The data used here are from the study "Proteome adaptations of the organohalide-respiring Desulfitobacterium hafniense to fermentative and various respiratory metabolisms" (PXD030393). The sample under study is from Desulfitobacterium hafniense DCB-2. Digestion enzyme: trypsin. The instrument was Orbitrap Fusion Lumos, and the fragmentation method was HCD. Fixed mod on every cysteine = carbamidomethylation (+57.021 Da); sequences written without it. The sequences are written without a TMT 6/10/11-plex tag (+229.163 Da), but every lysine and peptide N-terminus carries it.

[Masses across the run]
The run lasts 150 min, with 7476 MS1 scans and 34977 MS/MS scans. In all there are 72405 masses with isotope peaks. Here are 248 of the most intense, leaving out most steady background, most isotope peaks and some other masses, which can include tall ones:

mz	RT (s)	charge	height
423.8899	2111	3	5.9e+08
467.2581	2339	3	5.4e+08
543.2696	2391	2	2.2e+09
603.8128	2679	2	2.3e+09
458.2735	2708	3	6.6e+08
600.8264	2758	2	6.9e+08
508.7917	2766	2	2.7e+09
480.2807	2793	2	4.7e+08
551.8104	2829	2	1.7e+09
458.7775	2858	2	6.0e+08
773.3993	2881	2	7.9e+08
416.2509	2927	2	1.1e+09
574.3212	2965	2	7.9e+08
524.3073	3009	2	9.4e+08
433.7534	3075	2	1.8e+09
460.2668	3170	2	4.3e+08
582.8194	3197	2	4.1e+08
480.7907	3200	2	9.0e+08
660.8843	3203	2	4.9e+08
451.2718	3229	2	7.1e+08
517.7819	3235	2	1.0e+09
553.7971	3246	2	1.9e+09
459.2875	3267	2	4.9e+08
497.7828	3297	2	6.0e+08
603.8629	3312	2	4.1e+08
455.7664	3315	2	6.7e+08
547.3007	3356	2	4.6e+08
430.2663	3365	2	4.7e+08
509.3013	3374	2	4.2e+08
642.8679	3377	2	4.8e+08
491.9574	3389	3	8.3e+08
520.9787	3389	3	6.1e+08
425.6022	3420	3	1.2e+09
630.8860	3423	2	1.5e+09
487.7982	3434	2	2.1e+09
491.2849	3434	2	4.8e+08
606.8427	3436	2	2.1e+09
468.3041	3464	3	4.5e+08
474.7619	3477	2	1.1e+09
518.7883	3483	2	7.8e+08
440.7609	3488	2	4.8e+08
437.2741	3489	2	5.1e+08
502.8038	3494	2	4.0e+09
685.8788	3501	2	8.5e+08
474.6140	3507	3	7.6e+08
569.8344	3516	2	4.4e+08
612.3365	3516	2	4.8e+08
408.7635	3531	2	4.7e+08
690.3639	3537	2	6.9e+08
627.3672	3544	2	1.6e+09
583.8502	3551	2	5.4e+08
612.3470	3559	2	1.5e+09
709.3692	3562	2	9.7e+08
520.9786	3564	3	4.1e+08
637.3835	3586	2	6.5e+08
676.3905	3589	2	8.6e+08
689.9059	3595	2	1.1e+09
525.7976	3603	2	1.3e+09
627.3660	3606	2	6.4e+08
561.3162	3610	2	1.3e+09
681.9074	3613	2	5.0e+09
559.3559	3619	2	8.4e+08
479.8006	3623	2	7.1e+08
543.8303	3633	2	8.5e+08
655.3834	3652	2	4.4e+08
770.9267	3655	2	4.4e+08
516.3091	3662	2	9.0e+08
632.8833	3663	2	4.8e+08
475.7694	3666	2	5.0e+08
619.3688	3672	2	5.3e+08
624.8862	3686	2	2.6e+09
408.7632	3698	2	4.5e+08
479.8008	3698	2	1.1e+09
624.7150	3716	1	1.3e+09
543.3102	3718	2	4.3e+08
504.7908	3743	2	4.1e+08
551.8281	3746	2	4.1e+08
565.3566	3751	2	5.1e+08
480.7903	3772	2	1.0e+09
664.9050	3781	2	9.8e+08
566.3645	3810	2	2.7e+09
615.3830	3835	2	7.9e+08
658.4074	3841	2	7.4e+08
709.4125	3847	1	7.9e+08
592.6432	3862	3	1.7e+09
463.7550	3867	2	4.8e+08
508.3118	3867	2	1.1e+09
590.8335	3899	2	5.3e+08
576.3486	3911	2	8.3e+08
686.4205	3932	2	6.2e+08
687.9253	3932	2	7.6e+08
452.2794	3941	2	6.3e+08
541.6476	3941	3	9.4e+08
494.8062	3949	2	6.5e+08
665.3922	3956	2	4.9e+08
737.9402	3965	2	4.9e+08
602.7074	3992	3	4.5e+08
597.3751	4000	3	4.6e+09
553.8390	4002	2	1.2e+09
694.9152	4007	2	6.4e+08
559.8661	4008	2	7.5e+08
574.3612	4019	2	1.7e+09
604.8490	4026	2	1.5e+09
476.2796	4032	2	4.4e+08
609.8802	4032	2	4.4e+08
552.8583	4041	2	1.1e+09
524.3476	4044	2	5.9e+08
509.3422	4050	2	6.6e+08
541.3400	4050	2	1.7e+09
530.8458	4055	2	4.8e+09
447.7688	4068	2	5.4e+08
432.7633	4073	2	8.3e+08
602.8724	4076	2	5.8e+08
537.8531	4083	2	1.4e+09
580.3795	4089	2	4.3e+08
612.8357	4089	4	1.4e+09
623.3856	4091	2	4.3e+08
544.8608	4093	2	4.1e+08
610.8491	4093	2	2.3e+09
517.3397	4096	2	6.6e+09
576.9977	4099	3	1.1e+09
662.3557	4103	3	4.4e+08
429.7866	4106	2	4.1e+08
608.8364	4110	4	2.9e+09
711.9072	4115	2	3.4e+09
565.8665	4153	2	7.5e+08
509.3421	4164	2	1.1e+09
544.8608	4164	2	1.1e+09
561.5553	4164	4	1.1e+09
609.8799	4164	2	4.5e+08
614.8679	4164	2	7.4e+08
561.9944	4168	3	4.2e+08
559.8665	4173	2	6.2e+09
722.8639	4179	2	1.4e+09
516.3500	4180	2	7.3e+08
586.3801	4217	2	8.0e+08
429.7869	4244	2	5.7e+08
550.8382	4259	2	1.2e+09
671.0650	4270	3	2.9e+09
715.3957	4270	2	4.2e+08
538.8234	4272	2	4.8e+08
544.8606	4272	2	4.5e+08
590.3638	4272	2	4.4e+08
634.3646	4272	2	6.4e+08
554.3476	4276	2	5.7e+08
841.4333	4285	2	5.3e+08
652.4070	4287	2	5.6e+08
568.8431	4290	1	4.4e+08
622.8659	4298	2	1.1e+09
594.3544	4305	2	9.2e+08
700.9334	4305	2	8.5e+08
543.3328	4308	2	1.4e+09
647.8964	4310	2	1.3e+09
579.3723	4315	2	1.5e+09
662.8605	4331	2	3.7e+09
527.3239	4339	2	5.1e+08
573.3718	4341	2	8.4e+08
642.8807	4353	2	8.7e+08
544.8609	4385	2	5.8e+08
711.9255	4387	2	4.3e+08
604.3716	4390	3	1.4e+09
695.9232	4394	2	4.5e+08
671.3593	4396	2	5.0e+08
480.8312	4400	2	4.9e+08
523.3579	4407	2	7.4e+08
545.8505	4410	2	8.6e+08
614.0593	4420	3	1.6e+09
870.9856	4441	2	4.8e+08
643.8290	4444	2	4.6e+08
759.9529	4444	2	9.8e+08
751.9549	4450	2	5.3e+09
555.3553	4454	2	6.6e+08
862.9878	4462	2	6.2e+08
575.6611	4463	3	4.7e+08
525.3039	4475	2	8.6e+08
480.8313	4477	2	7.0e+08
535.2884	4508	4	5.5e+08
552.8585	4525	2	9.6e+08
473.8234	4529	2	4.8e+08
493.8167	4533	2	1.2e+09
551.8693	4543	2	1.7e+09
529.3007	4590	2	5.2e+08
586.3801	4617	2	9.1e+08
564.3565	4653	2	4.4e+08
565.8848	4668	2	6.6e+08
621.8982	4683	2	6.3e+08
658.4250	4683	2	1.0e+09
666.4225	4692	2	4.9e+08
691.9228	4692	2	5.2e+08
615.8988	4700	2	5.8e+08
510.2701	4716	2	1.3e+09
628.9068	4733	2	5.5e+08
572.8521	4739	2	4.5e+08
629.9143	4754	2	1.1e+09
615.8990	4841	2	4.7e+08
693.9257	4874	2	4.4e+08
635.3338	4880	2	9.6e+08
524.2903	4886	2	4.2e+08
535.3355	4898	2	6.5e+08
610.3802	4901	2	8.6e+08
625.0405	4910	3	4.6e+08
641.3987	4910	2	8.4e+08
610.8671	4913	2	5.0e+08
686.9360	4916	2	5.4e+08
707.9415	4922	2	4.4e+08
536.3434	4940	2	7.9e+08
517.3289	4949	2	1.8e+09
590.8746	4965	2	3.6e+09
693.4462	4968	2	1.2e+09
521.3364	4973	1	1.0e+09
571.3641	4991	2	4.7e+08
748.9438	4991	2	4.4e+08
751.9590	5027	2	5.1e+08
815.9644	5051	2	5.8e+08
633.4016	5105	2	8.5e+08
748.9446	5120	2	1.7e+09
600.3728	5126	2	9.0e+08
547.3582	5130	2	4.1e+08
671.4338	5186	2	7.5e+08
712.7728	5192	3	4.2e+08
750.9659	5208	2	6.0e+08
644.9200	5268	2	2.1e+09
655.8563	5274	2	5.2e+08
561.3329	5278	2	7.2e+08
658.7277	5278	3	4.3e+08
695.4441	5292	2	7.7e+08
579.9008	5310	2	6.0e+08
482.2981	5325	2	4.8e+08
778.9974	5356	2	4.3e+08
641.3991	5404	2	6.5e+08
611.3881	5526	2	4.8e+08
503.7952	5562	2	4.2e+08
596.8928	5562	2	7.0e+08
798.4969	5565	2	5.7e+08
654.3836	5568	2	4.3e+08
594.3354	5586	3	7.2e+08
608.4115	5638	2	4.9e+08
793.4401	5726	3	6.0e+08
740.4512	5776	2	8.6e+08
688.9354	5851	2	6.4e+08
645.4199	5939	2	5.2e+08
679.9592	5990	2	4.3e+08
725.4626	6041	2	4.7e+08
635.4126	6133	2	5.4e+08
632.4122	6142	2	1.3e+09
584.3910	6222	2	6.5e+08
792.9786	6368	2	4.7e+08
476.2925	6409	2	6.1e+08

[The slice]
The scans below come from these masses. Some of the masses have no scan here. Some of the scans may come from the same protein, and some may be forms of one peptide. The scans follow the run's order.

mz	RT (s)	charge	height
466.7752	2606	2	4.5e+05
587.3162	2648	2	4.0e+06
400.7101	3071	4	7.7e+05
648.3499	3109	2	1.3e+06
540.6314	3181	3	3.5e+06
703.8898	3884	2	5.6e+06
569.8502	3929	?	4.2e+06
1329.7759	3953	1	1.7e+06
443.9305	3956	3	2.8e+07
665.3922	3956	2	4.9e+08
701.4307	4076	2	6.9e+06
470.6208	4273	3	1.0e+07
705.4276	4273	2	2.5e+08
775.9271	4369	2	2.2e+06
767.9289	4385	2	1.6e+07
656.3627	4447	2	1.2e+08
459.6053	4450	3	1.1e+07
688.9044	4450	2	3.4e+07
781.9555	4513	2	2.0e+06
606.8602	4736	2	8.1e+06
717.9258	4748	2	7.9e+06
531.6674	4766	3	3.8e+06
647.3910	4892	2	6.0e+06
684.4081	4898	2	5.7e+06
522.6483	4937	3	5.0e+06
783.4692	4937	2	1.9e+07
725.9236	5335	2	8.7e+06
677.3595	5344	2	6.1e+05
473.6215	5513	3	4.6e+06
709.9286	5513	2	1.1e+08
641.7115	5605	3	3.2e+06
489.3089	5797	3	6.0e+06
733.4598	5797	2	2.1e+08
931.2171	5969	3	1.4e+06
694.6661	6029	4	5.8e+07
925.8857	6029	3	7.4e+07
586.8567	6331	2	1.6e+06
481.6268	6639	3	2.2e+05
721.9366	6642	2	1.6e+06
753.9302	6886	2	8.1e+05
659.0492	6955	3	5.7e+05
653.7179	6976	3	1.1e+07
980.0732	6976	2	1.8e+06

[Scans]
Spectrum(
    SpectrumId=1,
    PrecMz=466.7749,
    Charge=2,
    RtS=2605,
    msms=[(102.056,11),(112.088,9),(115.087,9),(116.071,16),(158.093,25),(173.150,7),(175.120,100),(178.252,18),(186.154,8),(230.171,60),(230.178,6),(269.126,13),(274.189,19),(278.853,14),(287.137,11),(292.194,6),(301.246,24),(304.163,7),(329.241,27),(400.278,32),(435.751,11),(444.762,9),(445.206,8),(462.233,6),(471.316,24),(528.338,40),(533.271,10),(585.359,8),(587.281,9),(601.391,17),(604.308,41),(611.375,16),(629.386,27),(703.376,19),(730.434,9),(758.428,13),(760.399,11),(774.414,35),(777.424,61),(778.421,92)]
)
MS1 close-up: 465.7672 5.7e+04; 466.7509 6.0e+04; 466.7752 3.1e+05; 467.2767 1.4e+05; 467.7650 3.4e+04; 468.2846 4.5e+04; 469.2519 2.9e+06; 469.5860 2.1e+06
Proposed peptide: VAAGTER (99%)
Protein: CO dehydrogenase/acetyl-CoA synthase delta subunit, TIM barrel (Dhaf_2796, B8FXA1)
Ion assignments: 175.120 (y1); 304.163 (y2); 462.233 (y4); 533.271 (y5); 604.308 (y6); 329.241 (b1); 400.278 (b2); 471.316 (b3); 528.338 (b4); 629.386 (b5); 758.428 (b6); 158.093 (y1-17); 287.137 (y2-17); 445.206 (y4-17); 587.281 (y6-17); 611.375 (b5-18); 301.246 (a1); 601.391 (a5); 730.434 (a6); 102.056 (Imm-E); 112.088 (Imm-R-17); 230.171 (tag ion)

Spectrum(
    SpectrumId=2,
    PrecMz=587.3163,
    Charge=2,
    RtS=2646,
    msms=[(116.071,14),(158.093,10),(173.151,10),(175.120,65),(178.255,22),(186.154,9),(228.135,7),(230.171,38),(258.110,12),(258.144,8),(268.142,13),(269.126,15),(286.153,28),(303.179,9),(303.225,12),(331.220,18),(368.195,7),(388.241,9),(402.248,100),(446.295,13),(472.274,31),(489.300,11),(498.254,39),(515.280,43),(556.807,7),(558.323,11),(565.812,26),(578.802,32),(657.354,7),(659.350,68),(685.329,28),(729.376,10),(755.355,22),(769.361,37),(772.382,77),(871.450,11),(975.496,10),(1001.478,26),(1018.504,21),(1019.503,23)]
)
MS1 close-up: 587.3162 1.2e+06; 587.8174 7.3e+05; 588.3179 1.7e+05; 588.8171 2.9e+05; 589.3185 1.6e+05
Proposed peptide: no reliable match

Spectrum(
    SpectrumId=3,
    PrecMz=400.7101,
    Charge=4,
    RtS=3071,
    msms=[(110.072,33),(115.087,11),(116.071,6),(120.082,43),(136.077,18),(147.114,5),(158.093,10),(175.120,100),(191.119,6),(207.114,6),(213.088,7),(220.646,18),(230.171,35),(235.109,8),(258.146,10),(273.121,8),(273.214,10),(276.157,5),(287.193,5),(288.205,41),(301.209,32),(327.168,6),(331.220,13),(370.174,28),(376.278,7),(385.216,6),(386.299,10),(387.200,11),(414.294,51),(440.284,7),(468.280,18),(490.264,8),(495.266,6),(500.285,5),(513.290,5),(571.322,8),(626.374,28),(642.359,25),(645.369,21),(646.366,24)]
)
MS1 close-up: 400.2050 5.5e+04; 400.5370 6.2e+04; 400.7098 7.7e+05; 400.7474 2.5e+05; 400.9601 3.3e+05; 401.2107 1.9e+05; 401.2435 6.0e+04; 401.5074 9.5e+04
Proposed peptide: THFATADHSDLR (70%)
Protein: Alanine racemase (Dhaf_1342, B8G280), if the peptide is right
Ion assignments: 175.120 (y1); 288.205 (y2); 490.264 (y4); 331.220 (b1); 468.280 (b2); 158.093 (y1-17); 440.284 (a2); 110.072 (Imm-H); 120.082 (Imm-F); 230.171 (tag ion)

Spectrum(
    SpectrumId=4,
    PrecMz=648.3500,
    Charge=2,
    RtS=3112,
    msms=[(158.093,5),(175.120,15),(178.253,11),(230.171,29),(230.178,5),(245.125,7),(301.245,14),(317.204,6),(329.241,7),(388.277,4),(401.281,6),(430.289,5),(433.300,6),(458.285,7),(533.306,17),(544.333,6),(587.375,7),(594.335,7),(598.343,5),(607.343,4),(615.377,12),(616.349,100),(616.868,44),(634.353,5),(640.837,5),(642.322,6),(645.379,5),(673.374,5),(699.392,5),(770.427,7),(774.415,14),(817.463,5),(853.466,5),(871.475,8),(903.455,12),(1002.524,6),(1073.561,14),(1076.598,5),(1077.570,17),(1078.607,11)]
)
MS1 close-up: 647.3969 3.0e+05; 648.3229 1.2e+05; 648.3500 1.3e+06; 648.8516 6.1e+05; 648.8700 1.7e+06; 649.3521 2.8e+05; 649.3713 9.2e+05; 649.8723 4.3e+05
Proposed peptide: VEGM(+15.99)TATVSR (99%)
Protein: Electron transfer flavoprotein subunit beta (Dhaf_4535, B8FWN8)
Ion assignments: 175.120 (y1); 533.306 (y5); 634.353 (y6); 329.241 (b1); 458.285 (b2); 158.093 (y1-17); 245.125 (y2-17); 616.349 (y6-18); 774.415 (y8-64); 903.455 (y9-64); 598.343 (b4-64); 699.392 (b5-64); 770.427 (b6-64); 871.475 (b7-64); 301.245 (a1); 430.289 (a2); 230.171 (tag ion)

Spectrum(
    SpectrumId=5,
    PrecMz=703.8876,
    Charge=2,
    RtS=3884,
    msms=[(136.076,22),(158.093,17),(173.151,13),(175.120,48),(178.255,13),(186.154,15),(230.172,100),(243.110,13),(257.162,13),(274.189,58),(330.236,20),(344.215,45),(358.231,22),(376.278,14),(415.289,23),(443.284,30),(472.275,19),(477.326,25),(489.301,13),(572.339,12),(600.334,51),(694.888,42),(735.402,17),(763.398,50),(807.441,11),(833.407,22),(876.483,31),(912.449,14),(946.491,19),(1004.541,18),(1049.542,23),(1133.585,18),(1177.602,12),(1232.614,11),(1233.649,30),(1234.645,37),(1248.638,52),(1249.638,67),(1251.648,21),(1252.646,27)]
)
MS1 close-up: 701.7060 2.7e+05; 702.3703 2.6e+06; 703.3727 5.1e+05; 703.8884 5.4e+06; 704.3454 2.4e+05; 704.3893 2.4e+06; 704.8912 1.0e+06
Proposed peptide: QNQYLQEVR (99%)
Protein: Uncharacterized protein (Dhaf_3212, B8G1H9)
Ion assignments: 175.120 (y1); 274.189 (y2); 807.441 (y6); 1049.542 (y8); 358.231 (b1); 472.275 (b2); 600.334 (b3); 763.398 (b4); 876.483 (b5); 1004.541 (b6); 1133.585 (b7); 158.093 (y1-17); 257.162 (y2-17); 330.236 (a1); 572.339 (a3); 735.402 (a4); 694.888 (precursor-18(2+)); 243.110 (NQ internal); 136.076 (Imm-Y); 230.172 (tag ion)

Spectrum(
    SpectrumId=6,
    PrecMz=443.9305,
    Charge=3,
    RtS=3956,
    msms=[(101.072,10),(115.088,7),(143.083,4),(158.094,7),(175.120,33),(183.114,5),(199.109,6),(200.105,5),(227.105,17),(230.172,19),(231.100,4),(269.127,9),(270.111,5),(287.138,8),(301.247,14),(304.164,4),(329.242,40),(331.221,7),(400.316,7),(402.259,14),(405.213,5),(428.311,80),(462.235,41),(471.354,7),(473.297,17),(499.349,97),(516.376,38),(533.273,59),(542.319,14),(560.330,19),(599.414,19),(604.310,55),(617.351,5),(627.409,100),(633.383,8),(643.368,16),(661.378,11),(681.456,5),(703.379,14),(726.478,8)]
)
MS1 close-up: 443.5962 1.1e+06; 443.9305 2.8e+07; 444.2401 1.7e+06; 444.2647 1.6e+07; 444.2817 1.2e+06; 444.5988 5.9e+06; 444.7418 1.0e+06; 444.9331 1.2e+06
Against scan 1, this peptide measures about 397.23 Da heavier. The peaks in common include scan 1's b1, y1, y2, y4, y5 and y6.
Proposed peptide: VVAQVAAGTER (99%)
Protein: CO dehydrogenase/acetyl-CoA synthase delta subunit, TIM barrel (Dhaf_2796, B8FXA1)
Ion assignments: 175.120 (y1); 304.164 (y2); 405.213 (y3); 462.235 (y4); 533.273 (y5); 604.310 (y6); 703.379 (y7); 329.242 (b1); 428.311 (b2); 499.349 (b3); 627.409 (b4); 726.478 (b5); 158.094 (y1-17); 287.138 (y2-17); 301.247 (a1); 400.316 (a2); 471.354 (a3); 599.414 (a4); 115.088 (AA-28 internal); 143.083 (AA internal); 200.105 (AQ internal); 231.100 (TE internal); 101.072 (Imm-Q); 230.172 (tag ion)

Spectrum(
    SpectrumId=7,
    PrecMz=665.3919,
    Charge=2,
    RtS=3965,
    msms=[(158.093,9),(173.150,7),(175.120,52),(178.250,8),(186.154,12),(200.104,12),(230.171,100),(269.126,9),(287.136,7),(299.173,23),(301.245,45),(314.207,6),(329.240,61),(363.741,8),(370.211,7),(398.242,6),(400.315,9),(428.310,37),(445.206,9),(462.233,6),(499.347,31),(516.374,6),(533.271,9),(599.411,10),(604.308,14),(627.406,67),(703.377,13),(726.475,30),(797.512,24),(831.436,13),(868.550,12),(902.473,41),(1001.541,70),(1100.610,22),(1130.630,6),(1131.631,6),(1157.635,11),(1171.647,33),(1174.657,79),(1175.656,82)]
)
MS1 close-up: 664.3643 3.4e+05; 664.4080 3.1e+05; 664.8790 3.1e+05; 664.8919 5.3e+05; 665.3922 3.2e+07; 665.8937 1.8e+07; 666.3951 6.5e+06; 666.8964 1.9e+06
Same neutral mass as scan 6, at another charge and at about the same time. Recurring here: that scan's b3, b4, b5, y1, y4, y5, y6 and y7.
Proposed peptide: VVAQVAAGTER (99%)
Protein: CO dehydrogenase/acetyl-CoA synthase delta subunit, TIM barrel (Dhaf_2796, B8FXA1)
Ion assignments: 175.120 (y1); 462.233 (y4); 533.271 (y5); 604.308 (y6); 703.377 (y7); 831.436 (y8); 902.473 (y9); 1001.541 (y10); 329.240 (b1); 428.310 (b2); 499.347 (b3); 627.406 (b4); 726.475 (b5); 797.512 (b6); 868.550 (b7); 158.093 (y1-17); 287.136 (y2-17); 445.206 (y4-17); 301.245 (a1); 400.315 (a2); 599.411 (a4); 200.104 (AQ internal); 299.173 (VAQ internal); 370.211 (AQVA internal); 398.242 (VAQV internal); 230.171 (tag ion)

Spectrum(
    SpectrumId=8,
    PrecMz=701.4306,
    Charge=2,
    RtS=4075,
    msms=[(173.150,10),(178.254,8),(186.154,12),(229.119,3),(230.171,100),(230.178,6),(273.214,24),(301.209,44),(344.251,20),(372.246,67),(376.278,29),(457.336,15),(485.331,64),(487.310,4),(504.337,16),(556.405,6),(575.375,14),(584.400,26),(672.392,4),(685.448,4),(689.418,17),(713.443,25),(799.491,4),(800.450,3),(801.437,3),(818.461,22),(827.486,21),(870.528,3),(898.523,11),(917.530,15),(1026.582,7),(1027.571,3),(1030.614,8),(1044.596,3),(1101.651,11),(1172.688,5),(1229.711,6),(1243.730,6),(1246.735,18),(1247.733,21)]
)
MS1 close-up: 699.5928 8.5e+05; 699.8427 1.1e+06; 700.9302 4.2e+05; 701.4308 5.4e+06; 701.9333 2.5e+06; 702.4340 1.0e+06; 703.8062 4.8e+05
Proposed peptide: AALVENAQK (99%)
Protein: CO dehydrogenase/acetyl-CoA synthase delta subunit, TIM barrel (Dhaf_2796, B8FXA1)
Ion assignments: 376.278 (y1); 504.337 (y2); 575.375 (y3); 689.418 (y4); 818.461 (y5); 917.530 (y6); 1030.614 (y7); 1101.651 (y8); 301.209 (b1); 372.246 (b2); 485.331 (b3); 584.400 (b4); 713.443 (b5); 827.486 (b6); 898.523 (b7); 1026.582 (b8); 487.310 (y2-17); 672.392 (y4-17); 800.450 (y5-18); 801.437 (y5-17); 273.214 (a1); 344.251 (a2); 457.336 (a3); 556.405 (a4); 685.448 (a5); 799.491 (a6); 870.528 (a7); 229.119 (VE internal); 230.171 (tag ion)

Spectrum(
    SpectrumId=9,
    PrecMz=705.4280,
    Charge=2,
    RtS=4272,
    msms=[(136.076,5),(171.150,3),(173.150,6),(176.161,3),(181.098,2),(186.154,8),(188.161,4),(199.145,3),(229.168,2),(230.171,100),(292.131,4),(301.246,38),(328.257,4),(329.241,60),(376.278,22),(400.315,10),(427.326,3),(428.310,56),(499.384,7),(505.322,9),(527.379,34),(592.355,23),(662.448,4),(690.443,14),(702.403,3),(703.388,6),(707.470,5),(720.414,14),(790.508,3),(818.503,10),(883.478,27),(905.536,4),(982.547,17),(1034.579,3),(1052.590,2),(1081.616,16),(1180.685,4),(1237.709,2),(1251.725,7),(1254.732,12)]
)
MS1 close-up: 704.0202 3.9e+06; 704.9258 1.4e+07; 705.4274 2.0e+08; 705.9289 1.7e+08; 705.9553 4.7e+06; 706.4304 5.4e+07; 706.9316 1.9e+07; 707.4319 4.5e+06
Proposed peptide: VVVYQSEK (99%)
Protein: Cupin 2 conserved barrel domain protein (Dhaf_4381, B8FVI4)
Ion assignments: 376.278 (y1); 505.322 (y2); 592.355 (y3); 720.414 (y4); 883.478 (y5); 982.547 (y6); 1081.616 (y7); 329.241 (b1); 428.310 (b2); 527.379 (b3); 690.443 (b4); 818.503 (b5); 905.536 (b6); 1034.579 (b7); 702.403 (y4-18); 703.388 (y4-17); 301.246 (a1); 400.315 (a2); 499.384 (a3); 662.448 (a4); 790.508 (a5); 171.150 (VV-28 internal); 199.145 (VV internal); 292.131 (YQ internal); 136.076 (Imm-Y); 230.171 (tag ion)

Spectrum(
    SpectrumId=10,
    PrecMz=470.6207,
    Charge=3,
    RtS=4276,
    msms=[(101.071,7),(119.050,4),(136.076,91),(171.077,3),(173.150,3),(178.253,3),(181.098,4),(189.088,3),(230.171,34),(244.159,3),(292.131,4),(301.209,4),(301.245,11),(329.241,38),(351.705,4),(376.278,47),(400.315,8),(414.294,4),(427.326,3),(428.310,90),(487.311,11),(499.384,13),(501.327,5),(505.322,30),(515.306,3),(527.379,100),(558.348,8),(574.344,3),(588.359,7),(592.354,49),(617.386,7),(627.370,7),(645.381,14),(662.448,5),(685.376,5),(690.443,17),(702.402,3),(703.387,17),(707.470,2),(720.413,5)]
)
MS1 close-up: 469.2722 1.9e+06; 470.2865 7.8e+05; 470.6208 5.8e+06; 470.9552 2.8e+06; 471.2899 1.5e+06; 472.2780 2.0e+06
Same neutral mass as scan 9, at another charge and at about the same time. Shared peaks include that scan's b1, b2, b3, b4, y1, y2, y3 and y4.
Proposed peptide: VVVYQSEK (99%)
Protein: Cupin 2 conserved barrel domain protein (Dhaf_4381, B8FVI4)
Ion assignments: 376.278 (y1); 505.322 (y2); 592.354 (y3); 720.413 (y4); 329.241 (b1); 428.310 (b2); 527.379 (b3); 690.443 (b4); 487.311 (y2-18); 244.159 (y2-18(2+)); 574.344 (y3-18); 702.402 (y4-18); 703.387 (y4-17); 351.705 (y4-18(2+)); 301.245 (a1); 400.315 (a2); 499.384 (a3); 662.448 (a4); 292.131 (YQ internal); 101.071 (Imm-Q); 136.076 (Imm-Y); 230.171 (tag ion)

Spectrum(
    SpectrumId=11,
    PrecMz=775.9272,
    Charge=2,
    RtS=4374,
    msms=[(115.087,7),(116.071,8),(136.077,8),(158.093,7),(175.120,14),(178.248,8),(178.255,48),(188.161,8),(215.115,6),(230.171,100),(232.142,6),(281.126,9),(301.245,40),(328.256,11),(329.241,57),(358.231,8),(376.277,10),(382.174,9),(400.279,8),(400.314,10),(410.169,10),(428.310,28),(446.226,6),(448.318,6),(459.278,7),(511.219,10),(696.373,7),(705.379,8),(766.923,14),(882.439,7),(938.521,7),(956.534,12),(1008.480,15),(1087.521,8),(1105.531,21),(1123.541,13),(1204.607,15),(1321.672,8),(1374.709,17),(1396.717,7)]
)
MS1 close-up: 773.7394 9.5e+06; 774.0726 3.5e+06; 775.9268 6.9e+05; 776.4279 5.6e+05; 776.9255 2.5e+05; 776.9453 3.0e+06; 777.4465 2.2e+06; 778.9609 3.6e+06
Proposed peptide: VVP(+15.99)QGETISYGR (70%)
Protein: Alanine racemase (Dhaf_1342, B8G280), if the peptide is right
Ion assignments: 175.120 (y1); 232.142 (y2); 696.373 (y6); 882.439 (y8); 1123.541 (y10); 329.241 (b1); 428.310 (b2); 956.534 (b7); 158.093 (y1-17); 215.115 (y2-17); 1105.531 (y10-18); 1204.607 (y11-18); 938.521 (b7-18); 301.245 (a1); 400.314 (a2); 766.923 (precursor-18(2+)); 136.077 (Imm-Y); 230.171 (tag ion)

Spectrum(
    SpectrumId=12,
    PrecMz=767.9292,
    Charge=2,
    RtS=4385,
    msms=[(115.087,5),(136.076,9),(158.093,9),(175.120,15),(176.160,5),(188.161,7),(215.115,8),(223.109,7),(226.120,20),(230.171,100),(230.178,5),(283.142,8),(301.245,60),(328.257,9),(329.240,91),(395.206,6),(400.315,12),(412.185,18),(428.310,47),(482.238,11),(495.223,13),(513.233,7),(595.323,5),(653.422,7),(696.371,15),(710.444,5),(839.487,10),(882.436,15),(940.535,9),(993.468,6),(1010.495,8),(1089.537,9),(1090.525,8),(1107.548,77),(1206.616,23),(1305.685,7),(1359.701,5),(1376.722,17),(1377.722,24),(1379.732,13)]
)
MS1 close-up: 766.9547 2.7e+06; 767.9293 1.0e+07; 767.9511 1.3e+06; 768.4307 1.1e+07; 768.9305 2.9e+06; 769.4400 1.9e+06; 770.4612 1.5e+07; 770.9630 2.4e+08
Proposed peptide: VVPQGETISYGR (99%)
Protein: Alanine racemase (Dhaf_1342, B8G280)
Ion assignments: 175.120 (y1); 395.206 (y3); 482.238 (y4); 595.323 (y5); 696.371 (y6); 882.436 (y8); 1010.495 (y9); 1107.548 (y10); 1206.616 (y11); 329.240 (b1); 428.310 (b2); 653.422 (b4); 710.444 (b5); 839.487 (b6); 940.535 (b7); 158.093 (y1-17); 215.115 (y2-17); 993.468 (y9-17); 1089.537 (y10-18); 1090.525 (y10-17); 301.245 (a1); 400.315 (a2); 226.120 (PQ internal); 283.142 (PQG internal); 412.185 (PQGE internal); 513.233 (PQGET internal); 136.076 (Imm-Y); 230.171 (tag ion)

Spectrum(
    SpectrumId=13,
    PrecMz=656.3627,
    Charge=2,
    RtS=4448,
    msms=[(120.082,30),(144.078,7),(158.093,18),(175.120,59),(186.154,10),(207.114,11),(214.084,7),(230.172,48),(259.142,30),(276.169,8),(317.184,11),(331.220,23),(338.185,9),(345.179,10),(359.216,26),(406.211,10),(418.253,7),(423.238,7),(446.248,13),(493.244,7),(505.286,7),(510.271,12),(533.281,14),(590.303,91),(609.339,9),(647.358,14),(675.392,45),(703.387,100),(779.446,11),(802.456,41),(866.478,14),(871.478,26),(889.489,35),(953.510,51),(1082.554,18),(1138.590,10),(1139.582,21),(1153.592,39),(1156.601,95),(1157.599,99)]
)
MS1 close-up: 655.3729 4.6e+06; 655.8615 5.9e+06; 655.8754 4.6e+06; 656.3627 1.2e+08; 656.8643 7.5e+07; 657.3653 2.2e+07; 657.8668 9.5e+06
Proposed peptide: ESSGIVSFTR (99%)
Protein: CO dehydrogenase/acetyl-CoA synthase delta subunit, TIM barrel (Dhaf_2796, B8FXA1)
Ion assignments: 175.120 (y1); 276.169 (y2); 423.238 (y3); 510.271 (y4); 609.339 (y5); 779.446 (y7); 866.478 (y8); 953.510 (y9); 359.216 (b1); 446.248 (b2); 533.281 (b3); 590.303 (b4); 703.387 (b5); 802.456 (b6); 889.489 (b7); 158.093 (y1-17); 259.142 (y2-17); 406.211 (y3-17); 493.244 (y4-17); 871.478 (b7-18); 331.220 (a1); 418.253 (a2); 505.286 (a3); 675.392 (a5); 647.358 (precursor-18(2+)); 345.179 (SSGI internal); 120.082 (Imm-F); 230.172 (tag ion)

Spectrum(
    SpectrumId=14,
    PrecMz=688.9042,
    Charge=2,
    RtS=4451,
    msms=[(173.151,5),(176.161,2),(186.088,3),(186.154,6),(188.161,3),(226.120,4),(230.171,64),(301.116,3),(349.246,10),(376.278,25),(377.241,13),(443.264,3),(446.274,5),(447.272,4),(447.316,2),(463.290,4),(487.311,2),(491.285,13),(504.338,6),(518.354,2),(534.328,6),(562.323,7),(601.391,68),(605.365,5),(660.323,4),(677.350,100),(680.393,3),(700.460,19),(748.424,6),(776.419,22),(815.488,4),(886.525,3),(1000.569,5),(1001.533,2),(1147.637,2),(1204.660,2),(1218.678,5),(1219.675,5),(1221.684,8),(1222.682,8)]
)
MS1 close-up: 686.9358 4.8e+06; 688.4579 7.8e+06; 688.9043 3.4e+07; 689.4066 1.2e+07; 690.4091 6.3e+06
Proposed peptide: FNADVPQK (99%)
Protein: Cupin 2 conserved barrel domain protein (Dhaf_4381, B8FVI4)
Ion assignments: 376.278 (y1); 504.338 (y2); 601.391 (y3); 700.460 (y4); 815.488 (y5); 886.525 (y6); 1000.569 (y7); 377.241 (b1); 491.285 (b2); 562.323 (b3); 677.350 (b4); 776.419 (b5); 1001.533 (b7); 487.311 (y2-17); 660.323 (b4-17); 349.246 (a1); 463.290 (a2); 534.328 (a3); 748.424 (a5); 680.393 (precursor-17(2+)); 186.088 (NA internal); 226.120 (PQ internal); 301.116 (NAD internal); 230.171 (tag ion)

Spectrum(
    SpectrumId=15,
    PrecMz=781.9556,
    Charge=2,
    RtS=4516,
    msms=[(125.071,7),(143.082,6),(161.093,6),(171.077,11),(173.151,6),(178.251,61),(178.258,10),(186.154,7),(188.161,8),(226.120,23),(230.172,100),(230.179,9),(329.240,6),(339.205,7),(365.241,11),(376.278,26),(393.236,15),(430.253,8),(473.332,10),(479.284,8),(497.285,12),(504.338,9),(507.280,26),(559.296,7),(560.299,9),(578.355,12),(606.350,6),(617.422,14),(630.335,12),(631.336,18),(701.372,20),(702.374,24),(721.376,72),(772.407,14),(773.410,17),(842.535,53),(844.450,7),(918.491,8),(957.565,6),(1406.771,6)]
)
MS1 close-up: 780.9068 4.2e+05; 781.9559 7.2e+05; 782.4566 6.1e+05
Proposed peptide: YNVDPQIQK (99%)
Protein: Thoeris protein ThsB TIR-like domain-containing protein (Dhaf_4659, B8FXQ5)
Ion assignments: 376.278 (y1); 504.338 (y2); 617.422 (y3); 842.535 (y5); 957.565 (y6); 479.284 (y6(2+)); 393.236 (b1); 507.280 (b2); 606.350 (b3); 721.376 (b4); 365.241 (a1); 578.355 (a3); 339.205 (PQI internal); 230.172 (tag ion)

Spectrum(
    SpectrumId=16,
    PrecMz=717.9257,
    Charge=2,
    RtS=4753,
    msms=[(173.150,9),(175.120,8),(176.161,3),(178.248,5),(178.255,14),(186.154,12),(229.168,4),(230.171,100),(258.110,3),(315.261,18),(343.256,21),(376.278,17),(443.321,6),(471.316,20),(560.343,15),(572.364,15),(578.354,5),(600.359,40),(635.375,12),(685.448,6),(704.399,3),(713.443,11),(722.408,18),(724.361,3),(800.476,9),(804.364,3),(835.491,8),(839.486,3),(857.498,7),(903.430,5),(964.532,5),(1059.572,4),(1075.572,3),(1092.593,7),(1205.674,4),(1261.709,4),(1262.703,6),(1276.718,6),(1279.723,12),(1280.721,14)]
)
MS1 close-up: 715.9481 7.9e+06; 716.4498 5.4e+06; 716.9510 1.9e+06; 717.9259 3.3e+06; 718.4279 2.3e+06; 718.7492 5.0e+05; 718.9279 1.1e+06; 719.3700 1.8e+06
Proposed peptide: LQEISGW(+15.99)K (90%)
Protein: CO dehydrogenase/acetyl-CoA synthase delta subunit, TIM barrel (Dhaf_2796, B8FXA1)
Ion assignments: 376.278 (y1); 578.354 (y2); 635.375 (y3); 722.408 (y4); 835.491 (y5); 964.532 (y6); 1092.593 (y7); 343.256 (b1); 471.316 (b2); 600.359 (b3); 713.443 (b4); 800.476 (b5); 857.498 (b6); 1059.572 (b7); 560.343 (y2-18); 704.399 (y4-18); 1075.572 (y7-17); 839.486 (b6-18); 315.261 (a1); 443.321 (a2); 572.364 (a3); 685.448 (a4); 258.110 (QE internal); 230.171 (tag ion)

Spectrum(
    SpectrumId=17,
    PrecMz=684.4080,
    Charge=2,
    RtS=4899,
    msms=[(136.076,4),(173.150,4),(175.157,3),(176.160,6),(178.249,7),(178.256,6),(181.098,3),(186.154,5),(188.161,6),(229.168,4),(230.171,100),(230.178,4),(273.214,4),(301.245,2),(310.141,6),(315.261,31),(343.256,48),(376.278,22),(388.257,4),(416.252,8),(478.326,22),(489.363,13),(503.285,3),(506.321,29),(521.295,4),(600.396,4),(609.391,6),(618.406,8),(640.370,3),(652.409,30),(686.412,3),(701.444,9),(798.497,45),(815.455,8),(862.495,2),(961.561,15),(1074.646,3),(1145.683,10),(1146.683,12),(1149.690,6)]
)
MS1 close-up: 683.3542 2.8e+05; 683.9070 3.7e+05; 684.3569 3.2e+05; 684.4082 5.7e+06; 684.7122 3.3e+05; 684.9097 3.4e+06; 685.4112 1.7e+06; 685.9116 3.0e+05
Proposed peptide: LYPM(+15.99)EIK (99%)
Protein: Putative GTP-binding protein (Dhaf_4738, B8FYY1)
Ion assignments: 376.278 (y1); 489.363 (y2); 618.406 (y3); 862.495 (y5); 343.256 (b1); 506.321 (b2); 600.396 (y3-18); 701.444 (y4-64); 798.497 (y5-64); 961.561 (y6-64); 686.412 (b4-64); 815.455 (b5-64); 315.261 (a1); 478.326 (a2); 652.409 (precursor-64(2+)); 136.076 (Imm-Y); 230.171 (tag ion)

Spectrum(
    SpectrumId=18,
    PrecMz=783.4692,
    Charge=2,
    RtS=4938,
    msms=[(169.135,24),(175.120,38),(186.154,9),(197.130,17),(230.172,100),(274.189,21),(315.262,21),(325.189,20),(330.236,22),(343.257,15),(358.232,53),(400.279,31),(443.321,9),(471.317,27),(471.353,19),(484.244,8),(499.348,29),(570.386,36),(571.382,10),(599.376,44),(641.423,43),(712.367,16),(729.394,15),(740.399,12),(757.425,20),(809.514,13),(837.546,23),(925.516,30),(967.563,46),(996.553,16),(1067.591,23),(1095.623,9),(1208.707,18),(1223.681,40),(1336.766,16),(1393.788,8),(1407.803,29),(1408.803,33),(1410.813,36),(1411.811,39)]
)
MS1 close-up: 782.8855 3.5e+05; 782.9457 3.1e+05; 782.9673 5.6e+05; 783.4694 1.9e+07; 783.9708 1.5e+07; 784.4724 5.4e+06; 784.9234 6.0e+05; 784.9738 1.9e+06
Proposed peptide: IGVAAPVPVQTER (99%)
Protein: Cupin 2 conserved barrel domain protein (Dhaf_4381, B8FVI4)
Ion assignments: 175.120 (y1); 729.394 (y6); 925.516 (y8); 996.553 (y9); 1067.591 (y10); 1223.681 (y12); 343.257 (b1); 400.279 (b2); 499.348 (b3); 570.386 (b4); 641.423 (b5); 837.546 (b7); 712.367 (y6-17); 315.262 (a1); 471.353 (a3); 325.189 (PVQ internal); 230.172 (tag ion)

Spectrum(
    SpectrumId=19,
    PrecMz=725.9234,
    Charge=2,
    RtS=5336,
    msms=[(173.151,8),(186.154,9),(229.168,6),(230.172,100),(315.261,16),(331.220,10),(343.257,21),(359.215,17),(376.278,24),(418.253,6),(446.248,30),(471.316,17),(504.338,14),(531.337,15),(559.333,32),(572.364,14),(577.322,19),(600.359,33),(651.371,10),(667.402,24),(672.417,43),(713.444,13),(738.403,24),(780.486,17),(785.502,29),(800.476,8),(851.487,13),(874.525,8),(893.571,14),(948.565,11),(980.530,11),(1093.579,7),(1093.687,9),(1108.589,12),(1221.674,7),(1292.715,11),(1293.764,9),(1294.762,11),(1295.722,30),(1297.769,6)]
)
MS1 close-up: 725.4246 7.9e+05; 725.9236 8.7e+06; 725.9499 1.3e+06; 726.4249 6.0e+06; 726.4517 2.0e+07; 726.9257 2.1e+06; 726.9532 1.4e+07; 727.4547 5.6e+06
Relative to scan 16, the neutral mass is about 16.00 Da heavier. Shared peaks include scan 16's b1, b2, b3, b4, b5 and y1. Shifted by that mass: that scan's y3 to 651.371, y4 to 738.403, y5 to 851.487, y6 to 980.530, y7 to 1108.589.
Proposed peptide: LQEISGW(+31.99)K (90%)
Protein: CO dehydrogenase/acetyl-CoA synthase delta subunit, TIM barrel (Dhaf_2796, B8FXA1)
Ion assignments: 376.278 (y1); 651.371 (y3); 738.403 (y4); 851.487 (y5); 980.530 (y6); 1108.589 (y7); 343.257 (b1); 471.316 (b2); 600.359 (b3); 713.444 (b4); 800.476 (b5); 577.322 (y2-17); 315.261 (a1); 572.364 (a3); 230.172 (tag ion)

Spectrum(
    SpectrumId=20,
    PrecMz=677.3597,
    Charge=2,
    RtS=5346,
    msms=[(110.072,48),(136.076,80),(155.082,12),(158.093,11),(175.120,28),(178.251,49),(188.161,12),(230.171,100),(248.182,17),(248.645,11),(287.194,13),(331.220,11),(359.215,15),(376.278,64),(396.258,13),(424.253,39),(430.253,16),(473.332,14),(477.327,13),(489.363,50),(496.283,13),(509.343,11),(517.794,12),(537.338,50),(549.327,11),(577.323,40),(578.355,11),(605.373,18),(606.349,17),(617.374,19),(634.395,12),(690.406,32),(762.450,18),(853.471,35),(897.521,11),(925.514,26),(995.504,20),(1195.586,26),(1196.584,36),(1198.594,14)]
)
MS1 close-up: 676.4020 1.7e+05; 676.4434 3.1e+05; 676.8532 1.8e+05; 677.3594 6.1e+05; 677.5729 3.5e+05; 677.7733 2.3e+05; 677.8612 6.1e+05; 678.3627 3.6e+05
Proposed peptide: EAFIYYYR (99%)
Protein: Putative GTP-binding protein (Dhaf_4738, B8FYY1)
Ion assignments: 175.120 (y1); 995.504 (y7); 359.215 (b1); 430.253 (b2); 577.323 (b3); 690.406 (b4); 853.471 (b5); 158.093 (y1-17); 331.220 (a1); 549.327 (a3); 136.076 (Imm-Y); 230.171 (tag ion)

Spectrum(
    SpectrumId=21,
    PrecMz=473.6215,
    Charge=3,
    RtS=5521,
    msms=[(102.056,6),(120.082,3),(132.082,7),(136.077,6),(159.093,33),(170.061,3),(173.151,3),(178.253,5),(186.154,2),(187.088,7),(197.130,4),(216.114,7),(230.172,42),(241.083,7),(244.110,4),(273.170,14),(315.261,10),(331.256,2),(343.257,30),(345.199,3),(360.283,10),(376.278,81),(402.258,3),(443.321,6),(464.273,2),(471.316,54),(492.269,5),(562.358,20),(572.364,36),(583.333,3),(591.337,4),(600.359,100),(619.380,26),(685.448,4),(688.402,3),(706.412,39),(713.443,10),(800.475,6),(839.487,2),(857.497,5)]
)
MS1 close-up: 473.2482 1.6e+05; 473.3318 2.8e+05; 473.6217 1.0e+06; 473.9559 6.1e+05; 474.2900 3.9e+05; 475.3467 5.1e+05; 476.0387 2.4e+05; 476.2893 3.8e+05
Compared with scan 16, the neutral mass is about 15.99 Da lighter. Shared peaks include that scan's b1, b2, b3, b4, b5, b6 and y1. Moved by the same mass: that scan's y2 to 562.358, y3 to 619.380, y4 to 706.412.
Proposed peptide: LQEISGWK (99%)
Protein: CO dehydrogenase/acetyl-CoA synthase delta subunit, TIM barrel (Dhaf_2796, B8FXA1)
Ion assignments: 376.278 (y1); 562.358 (y2); 619.380 (y3); 706.412 (y4); 343.257 (b1); 471.316 (b2); 600.359 (b3); 713.443 (b4); 800.475 (b5); 857.497 (b6); 273.170 (y2-17(2+)); 688.402 (y4-18); 345.199 (y4-17(2+)); 583.333 (b3-17); 839.487 (b6-18); 315.261 (a1); 443.321 (a2); 572.364 (a3); 685.448 (a4); 216.114 (GW-28 internal); 244.110 (GW internal); 102.056 (Imm-E); 159.093 (Imm-W); 230.172 (tag ion)

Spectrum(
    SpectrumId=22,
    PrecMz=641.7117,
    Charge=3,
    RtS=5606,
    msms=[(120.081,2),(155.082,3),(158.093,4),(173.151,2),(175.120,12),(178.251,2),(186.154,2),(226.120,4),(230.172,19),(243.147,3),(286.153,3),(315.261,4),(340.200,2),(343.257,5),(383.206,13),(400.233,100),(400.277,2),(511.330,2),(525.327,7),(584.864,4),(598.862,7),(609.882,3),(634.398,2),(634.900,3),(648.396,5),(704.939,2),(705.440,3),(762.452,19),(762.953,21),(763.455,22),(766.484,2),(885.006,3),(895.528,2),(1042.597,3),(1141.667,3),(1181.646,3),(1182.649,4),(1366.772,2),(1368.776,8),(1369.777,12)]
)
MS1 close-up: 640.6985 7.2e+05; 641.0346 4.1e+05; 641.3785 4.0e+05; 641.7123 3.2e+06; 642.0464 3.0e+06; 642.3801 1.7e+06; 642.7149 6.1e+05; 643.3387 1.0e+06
Proposed peptide: LGYKEFVLDPGAR (99%)
Protein: CO dehydrogenase/acetyl-CoA synthase delta subunit, TIM barrel (Dhaf_2796, B8FXA1)
Ion assignments: 175.120 (y1); 400.233 (y4); 343.257 (b1); 400.277 (b2); 525.327 (b5(2+)); 598.862 (b6(2+)); 648.396 (b7(2+)); 704.939 (b8(2+)); 762.452 (b9(2+)); 158.093 (y1-17); 286.153 (y3-17); 383.206 (y4-17); 315.261 (a1); 155.082 (PG internal); 226.120 (PGA internal); 120.081 (Imm-F); 230.172 (tag ion); 705.440 (b8(2+)+i); 762.953 (b9(2+)+i); 763.455 (b9(2+)+2i)

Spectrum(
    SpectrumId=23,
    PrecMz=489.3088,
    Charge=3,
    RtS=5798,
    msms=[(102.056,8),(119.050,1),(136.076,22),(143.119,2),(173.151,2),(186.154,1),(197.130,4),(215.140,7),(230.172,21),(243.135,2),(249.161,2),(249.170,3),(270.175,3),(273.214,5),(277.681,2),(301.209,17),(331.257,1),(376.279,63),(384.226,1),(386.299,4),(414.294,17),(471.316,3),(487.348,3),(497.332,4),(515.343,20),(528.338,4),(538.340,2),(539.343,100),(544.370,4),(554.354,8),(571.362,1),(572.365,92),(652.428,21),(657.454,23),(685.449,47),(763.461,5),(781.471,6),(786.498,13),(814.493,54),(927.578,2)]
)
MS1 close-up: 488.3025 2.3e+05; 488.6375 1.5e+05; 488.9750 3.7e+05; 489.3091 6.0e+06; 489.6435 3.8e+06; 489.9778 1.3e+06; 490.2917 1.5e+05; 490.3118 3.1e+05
Proposed peptide: ALTGLEIYK (99%)
Protein: CO dehydrogenase/acetyl-CoA synthase delta subunit, TIM barrel (Dhaf_2796, B8FXA1)
Ion assignments: 376.279 (y1); 539.343 (y2); 270.175 (y2(2+)); 652.428 (y3); 781.471 (y4); 301.209 (b1); 414.294 (b2); 515.343 (b3); 572.365 (b4); 685.449 (b5); 814.493 (b6); 927.578 (b7); 763.461 (y4-18); 497.332 (b3-18); 554.354 (b4-18); 273.214 (a1); 386.299 (a2); 487.348 (a3); 544.370 (a4); 657.454 (a5); 786.498 (a6); 197.130 (LT-18 internal); 215.140 (LT internal); 243.135 (LE internal); 102.056 (Imm-E); 136.076 (Imm-Y); 230.172 (tag ion)

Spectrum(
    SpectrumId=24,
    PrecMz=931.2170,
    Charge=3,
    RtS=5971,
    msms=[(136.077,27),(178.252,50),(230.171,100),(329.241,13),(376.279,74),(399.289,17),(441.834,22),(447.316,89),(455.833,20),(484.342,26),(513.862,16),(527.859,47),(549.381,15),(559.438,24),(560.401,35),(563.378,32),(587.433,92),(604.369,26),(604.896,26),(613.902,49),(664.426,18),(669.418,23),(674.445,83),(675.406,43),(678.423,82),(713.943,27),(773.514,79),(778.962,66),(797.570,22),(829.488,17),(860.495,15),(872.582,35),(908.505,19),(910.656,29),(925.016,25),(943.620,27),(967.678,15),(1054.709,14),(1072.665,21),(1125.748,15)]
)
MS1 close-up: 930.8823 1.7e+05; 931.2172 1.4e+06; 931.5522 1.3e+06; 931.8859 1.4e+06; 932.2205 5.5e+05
Proposed peptide: not identified

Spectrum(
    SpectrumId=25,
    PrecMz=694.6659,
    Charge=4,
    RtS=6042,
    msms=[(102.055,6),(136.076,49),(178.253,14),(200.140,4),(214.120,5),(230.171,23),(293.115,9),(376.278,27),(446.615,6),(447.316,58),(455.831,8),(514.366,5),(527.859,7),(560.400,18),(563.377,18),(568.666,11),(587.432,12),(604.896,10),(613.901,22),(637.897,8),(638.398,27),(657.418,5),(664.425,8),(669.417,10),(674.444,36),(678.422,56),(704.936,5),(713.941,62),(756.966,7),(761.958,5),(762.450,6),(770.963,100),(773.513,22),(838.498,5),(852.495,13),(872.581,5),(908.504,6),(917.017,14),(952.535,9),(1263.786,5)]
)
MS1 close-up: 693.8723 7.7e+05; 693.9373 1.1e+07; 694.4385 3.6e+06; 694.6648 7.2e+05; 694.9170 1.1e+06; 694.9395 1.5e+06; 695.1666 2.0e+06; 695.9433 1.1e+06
Proposed peptide: KPLIGSATEANYEAVVNLAK (99%)
Protein: CO dehydrogenase/acetyl-CoA synthase delta subunit, TIM barrel (Dhaf_2796, B8FXA1)
Ion assignments: 376.278 (y1); 447.316 (y2); 560.400 (y3); 674.444 (y4); 773.513 (y5); 872.581 (y6); 587.432 (b1); 455.831 (b4(2+)); 527.859 (b6(2+)); 563.377 (b7(2+)); 613.901 (b8(2+)); 678.422 (b9(2+)); 713.941 (b10(2+)); 770.963 (b11(2+)); 852.495 (b12(2+)); 917.017 (b13(2+)); 952.535 (b14(2+)); 657.418 (y4-17); 604.896 (b8-18(2+)); 669.417 (b9-18(2+)); 704.936 (b10-18(2+)); 761.958 (b11-18(2+)); 762.450 (b11-17(2+)); 908.504 (b13-17(2+)); 214.120 (VN internal); 293.115 (YE internal); 102.055 (Imm-E); 136.076 (Imm-Y); 230.171 (tag ion)

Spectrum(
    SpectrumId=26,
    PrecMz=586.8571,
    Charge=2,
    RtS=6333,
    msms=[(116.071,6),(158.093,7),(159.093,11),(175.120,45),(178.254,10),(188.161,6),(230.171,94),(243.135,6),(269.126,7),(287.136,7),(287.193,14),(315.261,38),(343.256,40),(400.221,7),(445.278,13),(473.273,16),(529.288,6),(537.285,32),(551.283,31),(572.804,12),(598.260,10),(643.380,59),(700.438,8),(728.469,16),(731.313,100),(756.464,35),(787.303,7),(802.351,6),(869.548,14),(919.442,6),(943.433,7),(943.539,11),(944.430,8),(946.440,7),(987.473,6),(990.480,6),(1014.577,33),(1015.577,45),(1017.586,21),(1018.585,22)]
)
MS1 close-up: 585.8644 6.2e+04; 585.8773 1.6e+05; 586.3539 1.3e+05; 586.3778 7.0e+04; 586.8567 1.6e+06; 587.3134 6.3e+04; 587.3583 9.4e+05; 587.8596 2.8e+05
Proposed peptide: GWLGILER (99%)
Protein: Putative GTP-binding protein (Dhaf_4738, B8FYY1)
Ion assignments: 175.120 (y1); 700.438 (y6); 287.193 (b1); 473.273 (b2); 643.380 (b4); 756.464 (b5); 869.548 (b6); 158.093 (y1-17); 287.136 (y2-17); 400.221 (y3-17); 445.278 (a2); 728.469 (a5); 159.093 (Imm-W); 230.171 (tag ion)

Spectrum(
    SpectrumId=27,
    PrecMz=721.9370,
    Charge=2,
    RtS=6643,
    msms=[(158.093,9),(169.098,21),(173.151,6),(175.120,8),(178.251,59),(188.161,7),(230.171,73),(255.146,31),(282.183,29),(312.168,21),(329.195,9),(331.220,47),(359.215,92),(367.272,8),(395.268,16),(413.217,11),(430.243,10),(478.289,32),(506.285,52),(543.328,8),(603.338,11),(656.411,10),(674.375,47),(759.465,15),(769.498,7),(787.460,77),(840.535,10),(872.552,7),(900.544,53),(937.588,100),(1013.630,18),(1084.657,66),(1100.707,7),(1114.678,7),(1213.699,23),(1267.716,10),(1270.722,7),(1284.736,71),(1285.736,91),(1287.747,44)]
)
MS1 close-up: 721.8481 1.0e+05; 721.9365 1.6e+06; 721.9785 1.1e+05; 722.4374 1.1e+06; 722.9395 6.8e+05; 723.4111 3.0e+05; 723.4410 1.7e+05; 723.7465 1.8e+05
Proposed peptide: EFPALLLTGPR (99%)
Protein: Putative GTP-binding protein (Dhaf_4738, B8FYY1)
Ion assignments: 175.120 (y1); 329.195 (y3); 430.243 (y4); 543.328 (y5); 656.411 (y6); 769.498 (y7); 840.535 (y8); 937.588 (y9); 1084.657 (y10); 359.215 (b1); 506.285 (b2); 603.338 (b3); 674.375 (b4); 787.460 (b5); 900.544 (b6); 1013.630 (b7); 1114.678 (b8); 158.093 (y1-17); 255.146 (y2-17); 312.168 (y3-17); 413.217 (y4-17); 331.220 (a1); 478.289 (a2); 759.465 (a5); 872.552 (a6); 169.098 (PA internal); 282.183 (PAL internal); 395.268 (PALL internal); 230.171 (tag ion)

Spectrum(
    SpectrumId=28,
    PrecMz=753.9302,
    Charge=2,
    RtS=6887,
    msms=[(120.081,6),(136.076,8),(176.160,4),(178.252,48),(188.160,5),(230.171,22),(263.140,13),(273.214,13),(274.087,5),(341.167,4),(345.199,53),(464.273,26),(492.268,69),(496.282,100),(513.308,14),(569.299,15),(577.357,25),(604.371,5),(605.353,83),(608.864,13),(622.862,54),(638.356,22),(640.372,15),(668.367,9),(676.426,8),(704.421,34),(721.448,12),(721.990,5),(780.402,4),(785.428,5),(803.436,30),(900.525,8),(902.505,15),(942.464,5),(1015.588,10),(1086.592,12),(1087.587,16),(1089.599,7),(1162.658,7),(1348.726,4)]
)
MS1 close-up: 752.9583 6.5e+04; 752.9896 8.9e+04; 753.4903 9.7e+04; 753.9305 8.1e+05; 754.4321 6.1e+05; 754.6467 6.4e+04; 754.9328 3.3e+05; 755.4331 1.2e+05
Proposed peptide: no reliable match

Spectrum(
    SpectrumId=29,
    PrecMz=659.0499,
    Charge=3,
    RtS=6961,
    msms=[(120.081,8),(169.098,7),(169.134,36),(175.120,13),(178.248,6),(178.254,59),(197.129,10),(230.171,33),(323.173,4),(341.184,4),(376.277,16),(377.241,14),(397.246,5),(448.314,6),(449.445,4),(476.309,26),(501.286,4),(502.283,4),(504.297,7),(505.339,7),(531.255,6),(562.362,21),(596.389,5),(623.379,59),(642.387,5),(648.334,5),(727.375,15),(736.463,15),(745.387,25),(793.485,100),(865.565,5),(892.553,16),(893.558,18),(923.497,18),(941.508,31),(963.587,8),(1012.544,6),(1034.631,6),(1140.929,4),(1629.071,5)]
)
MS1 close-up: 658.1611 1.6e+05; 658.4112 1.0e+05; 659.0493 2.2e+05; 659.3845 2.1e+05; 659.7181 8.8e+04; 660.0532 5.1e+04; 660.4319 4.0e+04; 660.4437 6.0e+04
Proposed peptide: no peptide assigned

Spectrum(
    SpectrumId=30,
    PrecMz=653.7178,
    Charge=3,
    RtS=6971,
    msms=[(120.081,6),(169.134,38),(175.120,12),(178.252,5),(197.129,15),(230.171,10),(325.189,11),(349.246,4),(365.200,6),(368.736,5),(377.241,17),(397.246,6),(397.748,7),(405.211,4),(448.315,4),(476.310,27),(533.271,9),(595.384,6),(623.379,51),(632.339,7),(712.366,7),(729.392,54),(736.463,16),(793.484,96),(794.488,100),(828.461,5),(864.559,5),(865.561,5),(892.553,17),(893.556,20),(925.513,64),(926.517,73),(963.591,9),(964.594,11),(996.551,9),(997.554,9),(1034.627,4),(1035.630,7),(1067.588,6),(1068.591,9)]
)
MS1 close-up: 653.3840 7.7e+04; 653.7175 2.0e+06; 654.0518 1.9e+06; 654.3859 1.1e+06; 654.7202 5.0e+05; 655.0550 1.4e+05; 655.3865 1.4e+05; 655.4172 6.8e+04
Relative to scan 18, the neutral mass is about 393.21 Da heavier. Shared peaks include that scan's y1, y6, y8, y9 and y10. Shifted by that mass: that scan's b1 to 736.463 (b4 here), b2 to 793.484 (b5 here), b3 to 892.553 (b6 here), b4 to 963.591 (b7 here), b5 to 1034.627 (b8 here).
Proposed peptide: FVFIGVAAPVPVQTER (99%)
Protein: Cupin 2 conserved barrel domain protein (Dhaf_4381, B8FVI4)
Ion assignments: 175.120 (y1); 405.211 (y3); 533.271 (y4); 632.339 (y5); 729.392 (y6); 365.200 (y6(2+)); 828.461 (y7); 925.513 (y8); 996.551 (y9); 1067.588 (y10); 377.241 (b1); 476.310 (b2); 623.379 (b3); 736.463 (b4); 793.484 (b5); 892.553 (b6); 963.591 (b7); 1034.627 (b8); 712.366 (y6-17); 349.246 (a1); 448.315 (a2); 595.384 (a3); 864.559 (a6); 169.134 (PV-28 internal); 197.129 (PV internal); 325.189 (PVQ internal); 120.081 (Imm-F); 230.171 (tag ion); 865.561 (a6+i); 926.517 (y8+i); 997.554 (y9+i)

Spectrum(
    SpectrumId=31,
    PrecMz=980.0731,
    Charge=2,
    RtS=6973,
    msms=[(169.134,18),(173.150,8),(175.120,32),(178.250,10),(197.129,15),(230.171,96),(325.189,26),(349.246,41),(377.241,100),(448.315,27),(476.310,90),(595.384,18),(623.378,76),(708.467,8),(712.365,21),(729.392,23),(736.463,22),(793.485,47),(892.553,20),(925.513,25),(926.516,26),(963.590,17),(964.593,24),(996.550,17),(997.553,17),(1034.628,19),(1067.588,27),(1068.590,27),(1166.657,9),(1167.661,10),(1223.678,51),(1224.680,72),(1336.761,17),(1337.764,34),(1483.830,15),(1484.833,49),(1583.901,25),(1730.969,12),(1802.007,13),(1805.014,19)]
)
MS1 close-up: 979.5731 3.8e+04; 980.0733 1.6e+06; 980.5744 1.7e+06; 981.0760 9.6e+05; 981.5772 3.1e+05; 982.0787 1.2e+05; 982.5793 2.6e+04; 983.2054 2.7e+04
Same neutral mass as scan 30, in a different charge state and at about the same time. Recurring here: scan 30's b6, b7, b8, y1, y6, y8, y9 and y10.
Proposed peptide: FVFIGVAAPVPVQTER (99%)
Protein: Cupin 2 conserved barrel domain protein (Dhaf_4381, B8FVI4)
Ion assignments: 175.120 (y1); 729.392 (y6); 925.513 (y8); 996.550 (y9); 1067.588 (y10); 1166.657 (y11); 1223.678 (y12); 1336.761 (y13); 1483.830 (y14); 377.241 (b1); 476.310 (b2); 623.378 (b3); 736.463 (b4); 793.485 (b5); 892.553 (b6); 963.590 (b7); 1034.628 (b8); 712.365 (y6-17); 349.246 (a1); 448.315 (a2); 595.384 (a3); 708.467 (a4); 169.134 (PV-28 internal); 197.129 (PV internal); 325.189 (PVQ internal); 230.171 (tag ion); 926.516 (y8+i); 997.553 (y9+i); 1068.590 (y10+i); 1167.661 (y11+i); 1224.680 (y12+i)

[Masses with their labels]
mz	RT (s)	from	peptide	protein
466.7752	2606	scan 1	VAAGTER	CO dehydrogenase/acetyl-CoA synthase delta subunit, TIM barrel (B8FXA1)
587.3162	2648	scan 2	unassigned	-
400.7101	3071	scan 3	THFATADHSDLR (uncertain)	Alanine racemase (B8G280), if the peptide is right
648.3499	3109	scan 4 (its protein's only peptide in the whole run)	VEGM(+15.99)TATVSR	Electron transfer flavoprotein subunit beta (B8FWN8) (rests on one peptide)
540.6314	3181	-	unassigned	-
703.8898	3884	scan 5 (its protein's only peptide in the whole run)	QNQYLQEVR	Uncharacterized protein (B8G1H9) (rests on one peptide)
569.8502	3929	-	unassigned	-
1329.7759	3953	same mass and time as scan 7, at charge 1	VVAQVAAGTER	CO dehydrogenase/acetyl-CoA synthase delta subunit, TIM barrel (B8FXA1)
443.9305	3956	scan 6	VVAQVAAGTER	CO dehydrogenase/acetyl-CoA synthase delta subunit, TIM barrel (B8FXA1)
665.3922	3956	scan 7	VVAQVAAGTER	CO dehydrogenase/acetyl-CoA synthase delta subunit, TIM barrel (B8FXA1)
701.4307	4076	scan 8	AALVENAQK	CO dehydrogenase/acetyl-CoA synthase delta subunit, TIM barrel (B8FXA1)
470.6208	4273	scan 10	VVVYQSEK	Cupin 2 conserved barrel domain protein (B8FVI4)
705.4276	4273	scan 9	VVVYQSEK	Cupin 2 conserved barrel domain protein (B8FVI4)
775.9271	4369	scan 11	VVP(+15.99)QGETISYGR (uncertain)	Alanine racemase (B8G280), if the peptide is right
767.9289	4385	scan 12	VVPQGETISYGR	Alanine racemase (B8G280)
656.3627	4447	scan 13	ESSGIVSFTR	CO dehydrogenase/acetyl-CoA synthase delta subunit, TIM barrel (B8FXA1)
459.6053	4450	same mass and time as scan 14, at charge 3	FNADVPQK	Cupin 2 conserved barrel domain protein (B8FVI4)
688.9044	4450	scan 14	FNADVPQK	Cupin 2 conserved barrel domain protein (B8FVI4)
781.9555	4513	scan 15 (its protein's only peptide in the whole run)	YNVDPQIQK	Thoeris protein ThsB TIR-like domain-containing protein (B8FXQ5) (rests on one peptide)
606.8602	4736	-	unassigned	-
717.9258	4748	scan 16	LQEISGW(+15.99)K	CO dehydrogenase/acetyl-CoA synthase delta subunit, TIM barrel (B8FXA1)
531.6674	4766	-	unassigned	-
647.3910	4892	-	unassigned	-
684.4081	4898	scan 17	LYPM(+15.99)EIK	Putative GTP-binding protein (B8FYY1)
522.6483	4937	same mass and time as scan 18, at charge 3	IGVAAPVPVQTER	Cupin 2 conserved barrel domain protein (B8FVI4)
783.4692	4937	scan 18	IGVAAPVPVQTER	Cupin 2 conserved barrel domain protein (B8FVI4)
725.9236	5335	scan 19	LQEISGW(+31.99)K	CO dehydrogenase/acetyl-CoA synthase delta subunit, TIM barrel (B8FXA1)
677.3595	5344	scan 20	EAFIYYYR	Putative GTP-binding protein (B8FYY1)
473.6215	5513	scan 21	LQEISGWK	CO dehydrogenase/acetyl-CoA synthase delta subunit, TIM barrel (B8FXA1)
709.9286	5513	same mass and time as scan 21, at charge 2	LQEISGWK	CO dehydrogenase/acetyl-CoA synthase delta subunit, TIM barrel (B8FXA1)
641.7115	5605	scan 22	LGYKEFVLDPGAR	CO dehydrogenase/acetyl-CoA synthase delta subunit, TIM barrel (B8FXA1)
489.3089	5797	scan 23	ALTGLEIYK	CO dehydrogenase/acetyl-CoA synthase delta subunit, TIM barrel (B8FXA1)
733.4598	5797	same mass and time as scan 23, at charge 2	ALTGLEIYK	CO dehydrogenase/acetyl-CoA synthase delta subunit, TIM barrel (B8FXA1)
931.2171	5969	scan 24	unassigned	-
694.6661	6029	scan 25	KPLIGSATEANYEAVVNLAK	CO dehydrogenase/acetyl-CoA synthase delta subunit, TIM barrel (B8FXA1)
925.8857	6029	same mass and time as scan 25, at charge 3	KPLIGSATEANYEAVVNLAK	CO dehydrogenase/acetyl-CoA synthase delta subunit, TIM barrel (B8FXA1)
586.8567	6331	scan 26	GWLGILER	Putative GTP-binding protein (B8FYY1)
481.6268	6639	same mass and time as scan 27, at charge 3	EFPALLLTGPR	Putative GTP-binding protein (B8FYY1)
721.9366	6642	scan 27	EFPALLLTGPR	Putative GTP-binding protein (B8FYY1)
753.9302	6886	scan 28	unassigned	-
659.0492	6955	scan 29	unassigned	-
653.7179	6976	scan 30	FVFIGVAAPVPVQTER	Cupin 2 conserved barrel domain protein (B8FVI4)
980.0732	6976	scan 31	FVFIGVAAPVPVQTER	Cupin 2 conserved barrel domain protein (B8FVI4)

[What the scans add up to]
- Scans 1, 6, 7, 8, 13, 16, 19, 21, 22, 23 and 25: 8 peptides of CO dehydrogenase/acetyl-CoA synthase delta subunit, TIM barrel (Dhaf_2796, B8FXA1). These scans cover residues 2-10, 143-153, 176-195, 212-233, 415-422 and 429-438 of its 440 residues.
- Scans 9, 10, 14, 18, 30 and 31: 4 peptides of Cupin 2 conserved barrel domain protein (Dhaf_4381, B8FVI4). These scans cover residues 14-29 and 99-114 of its 117 residues.
- Scans 17, 20, 26 and 27: 4 peptides of Putative GTP-binding protein (Dhaf_4738, B8FYY1). These scans cover residues 18-28, 250-257, 329-336 and 353-359 of its 409 residues.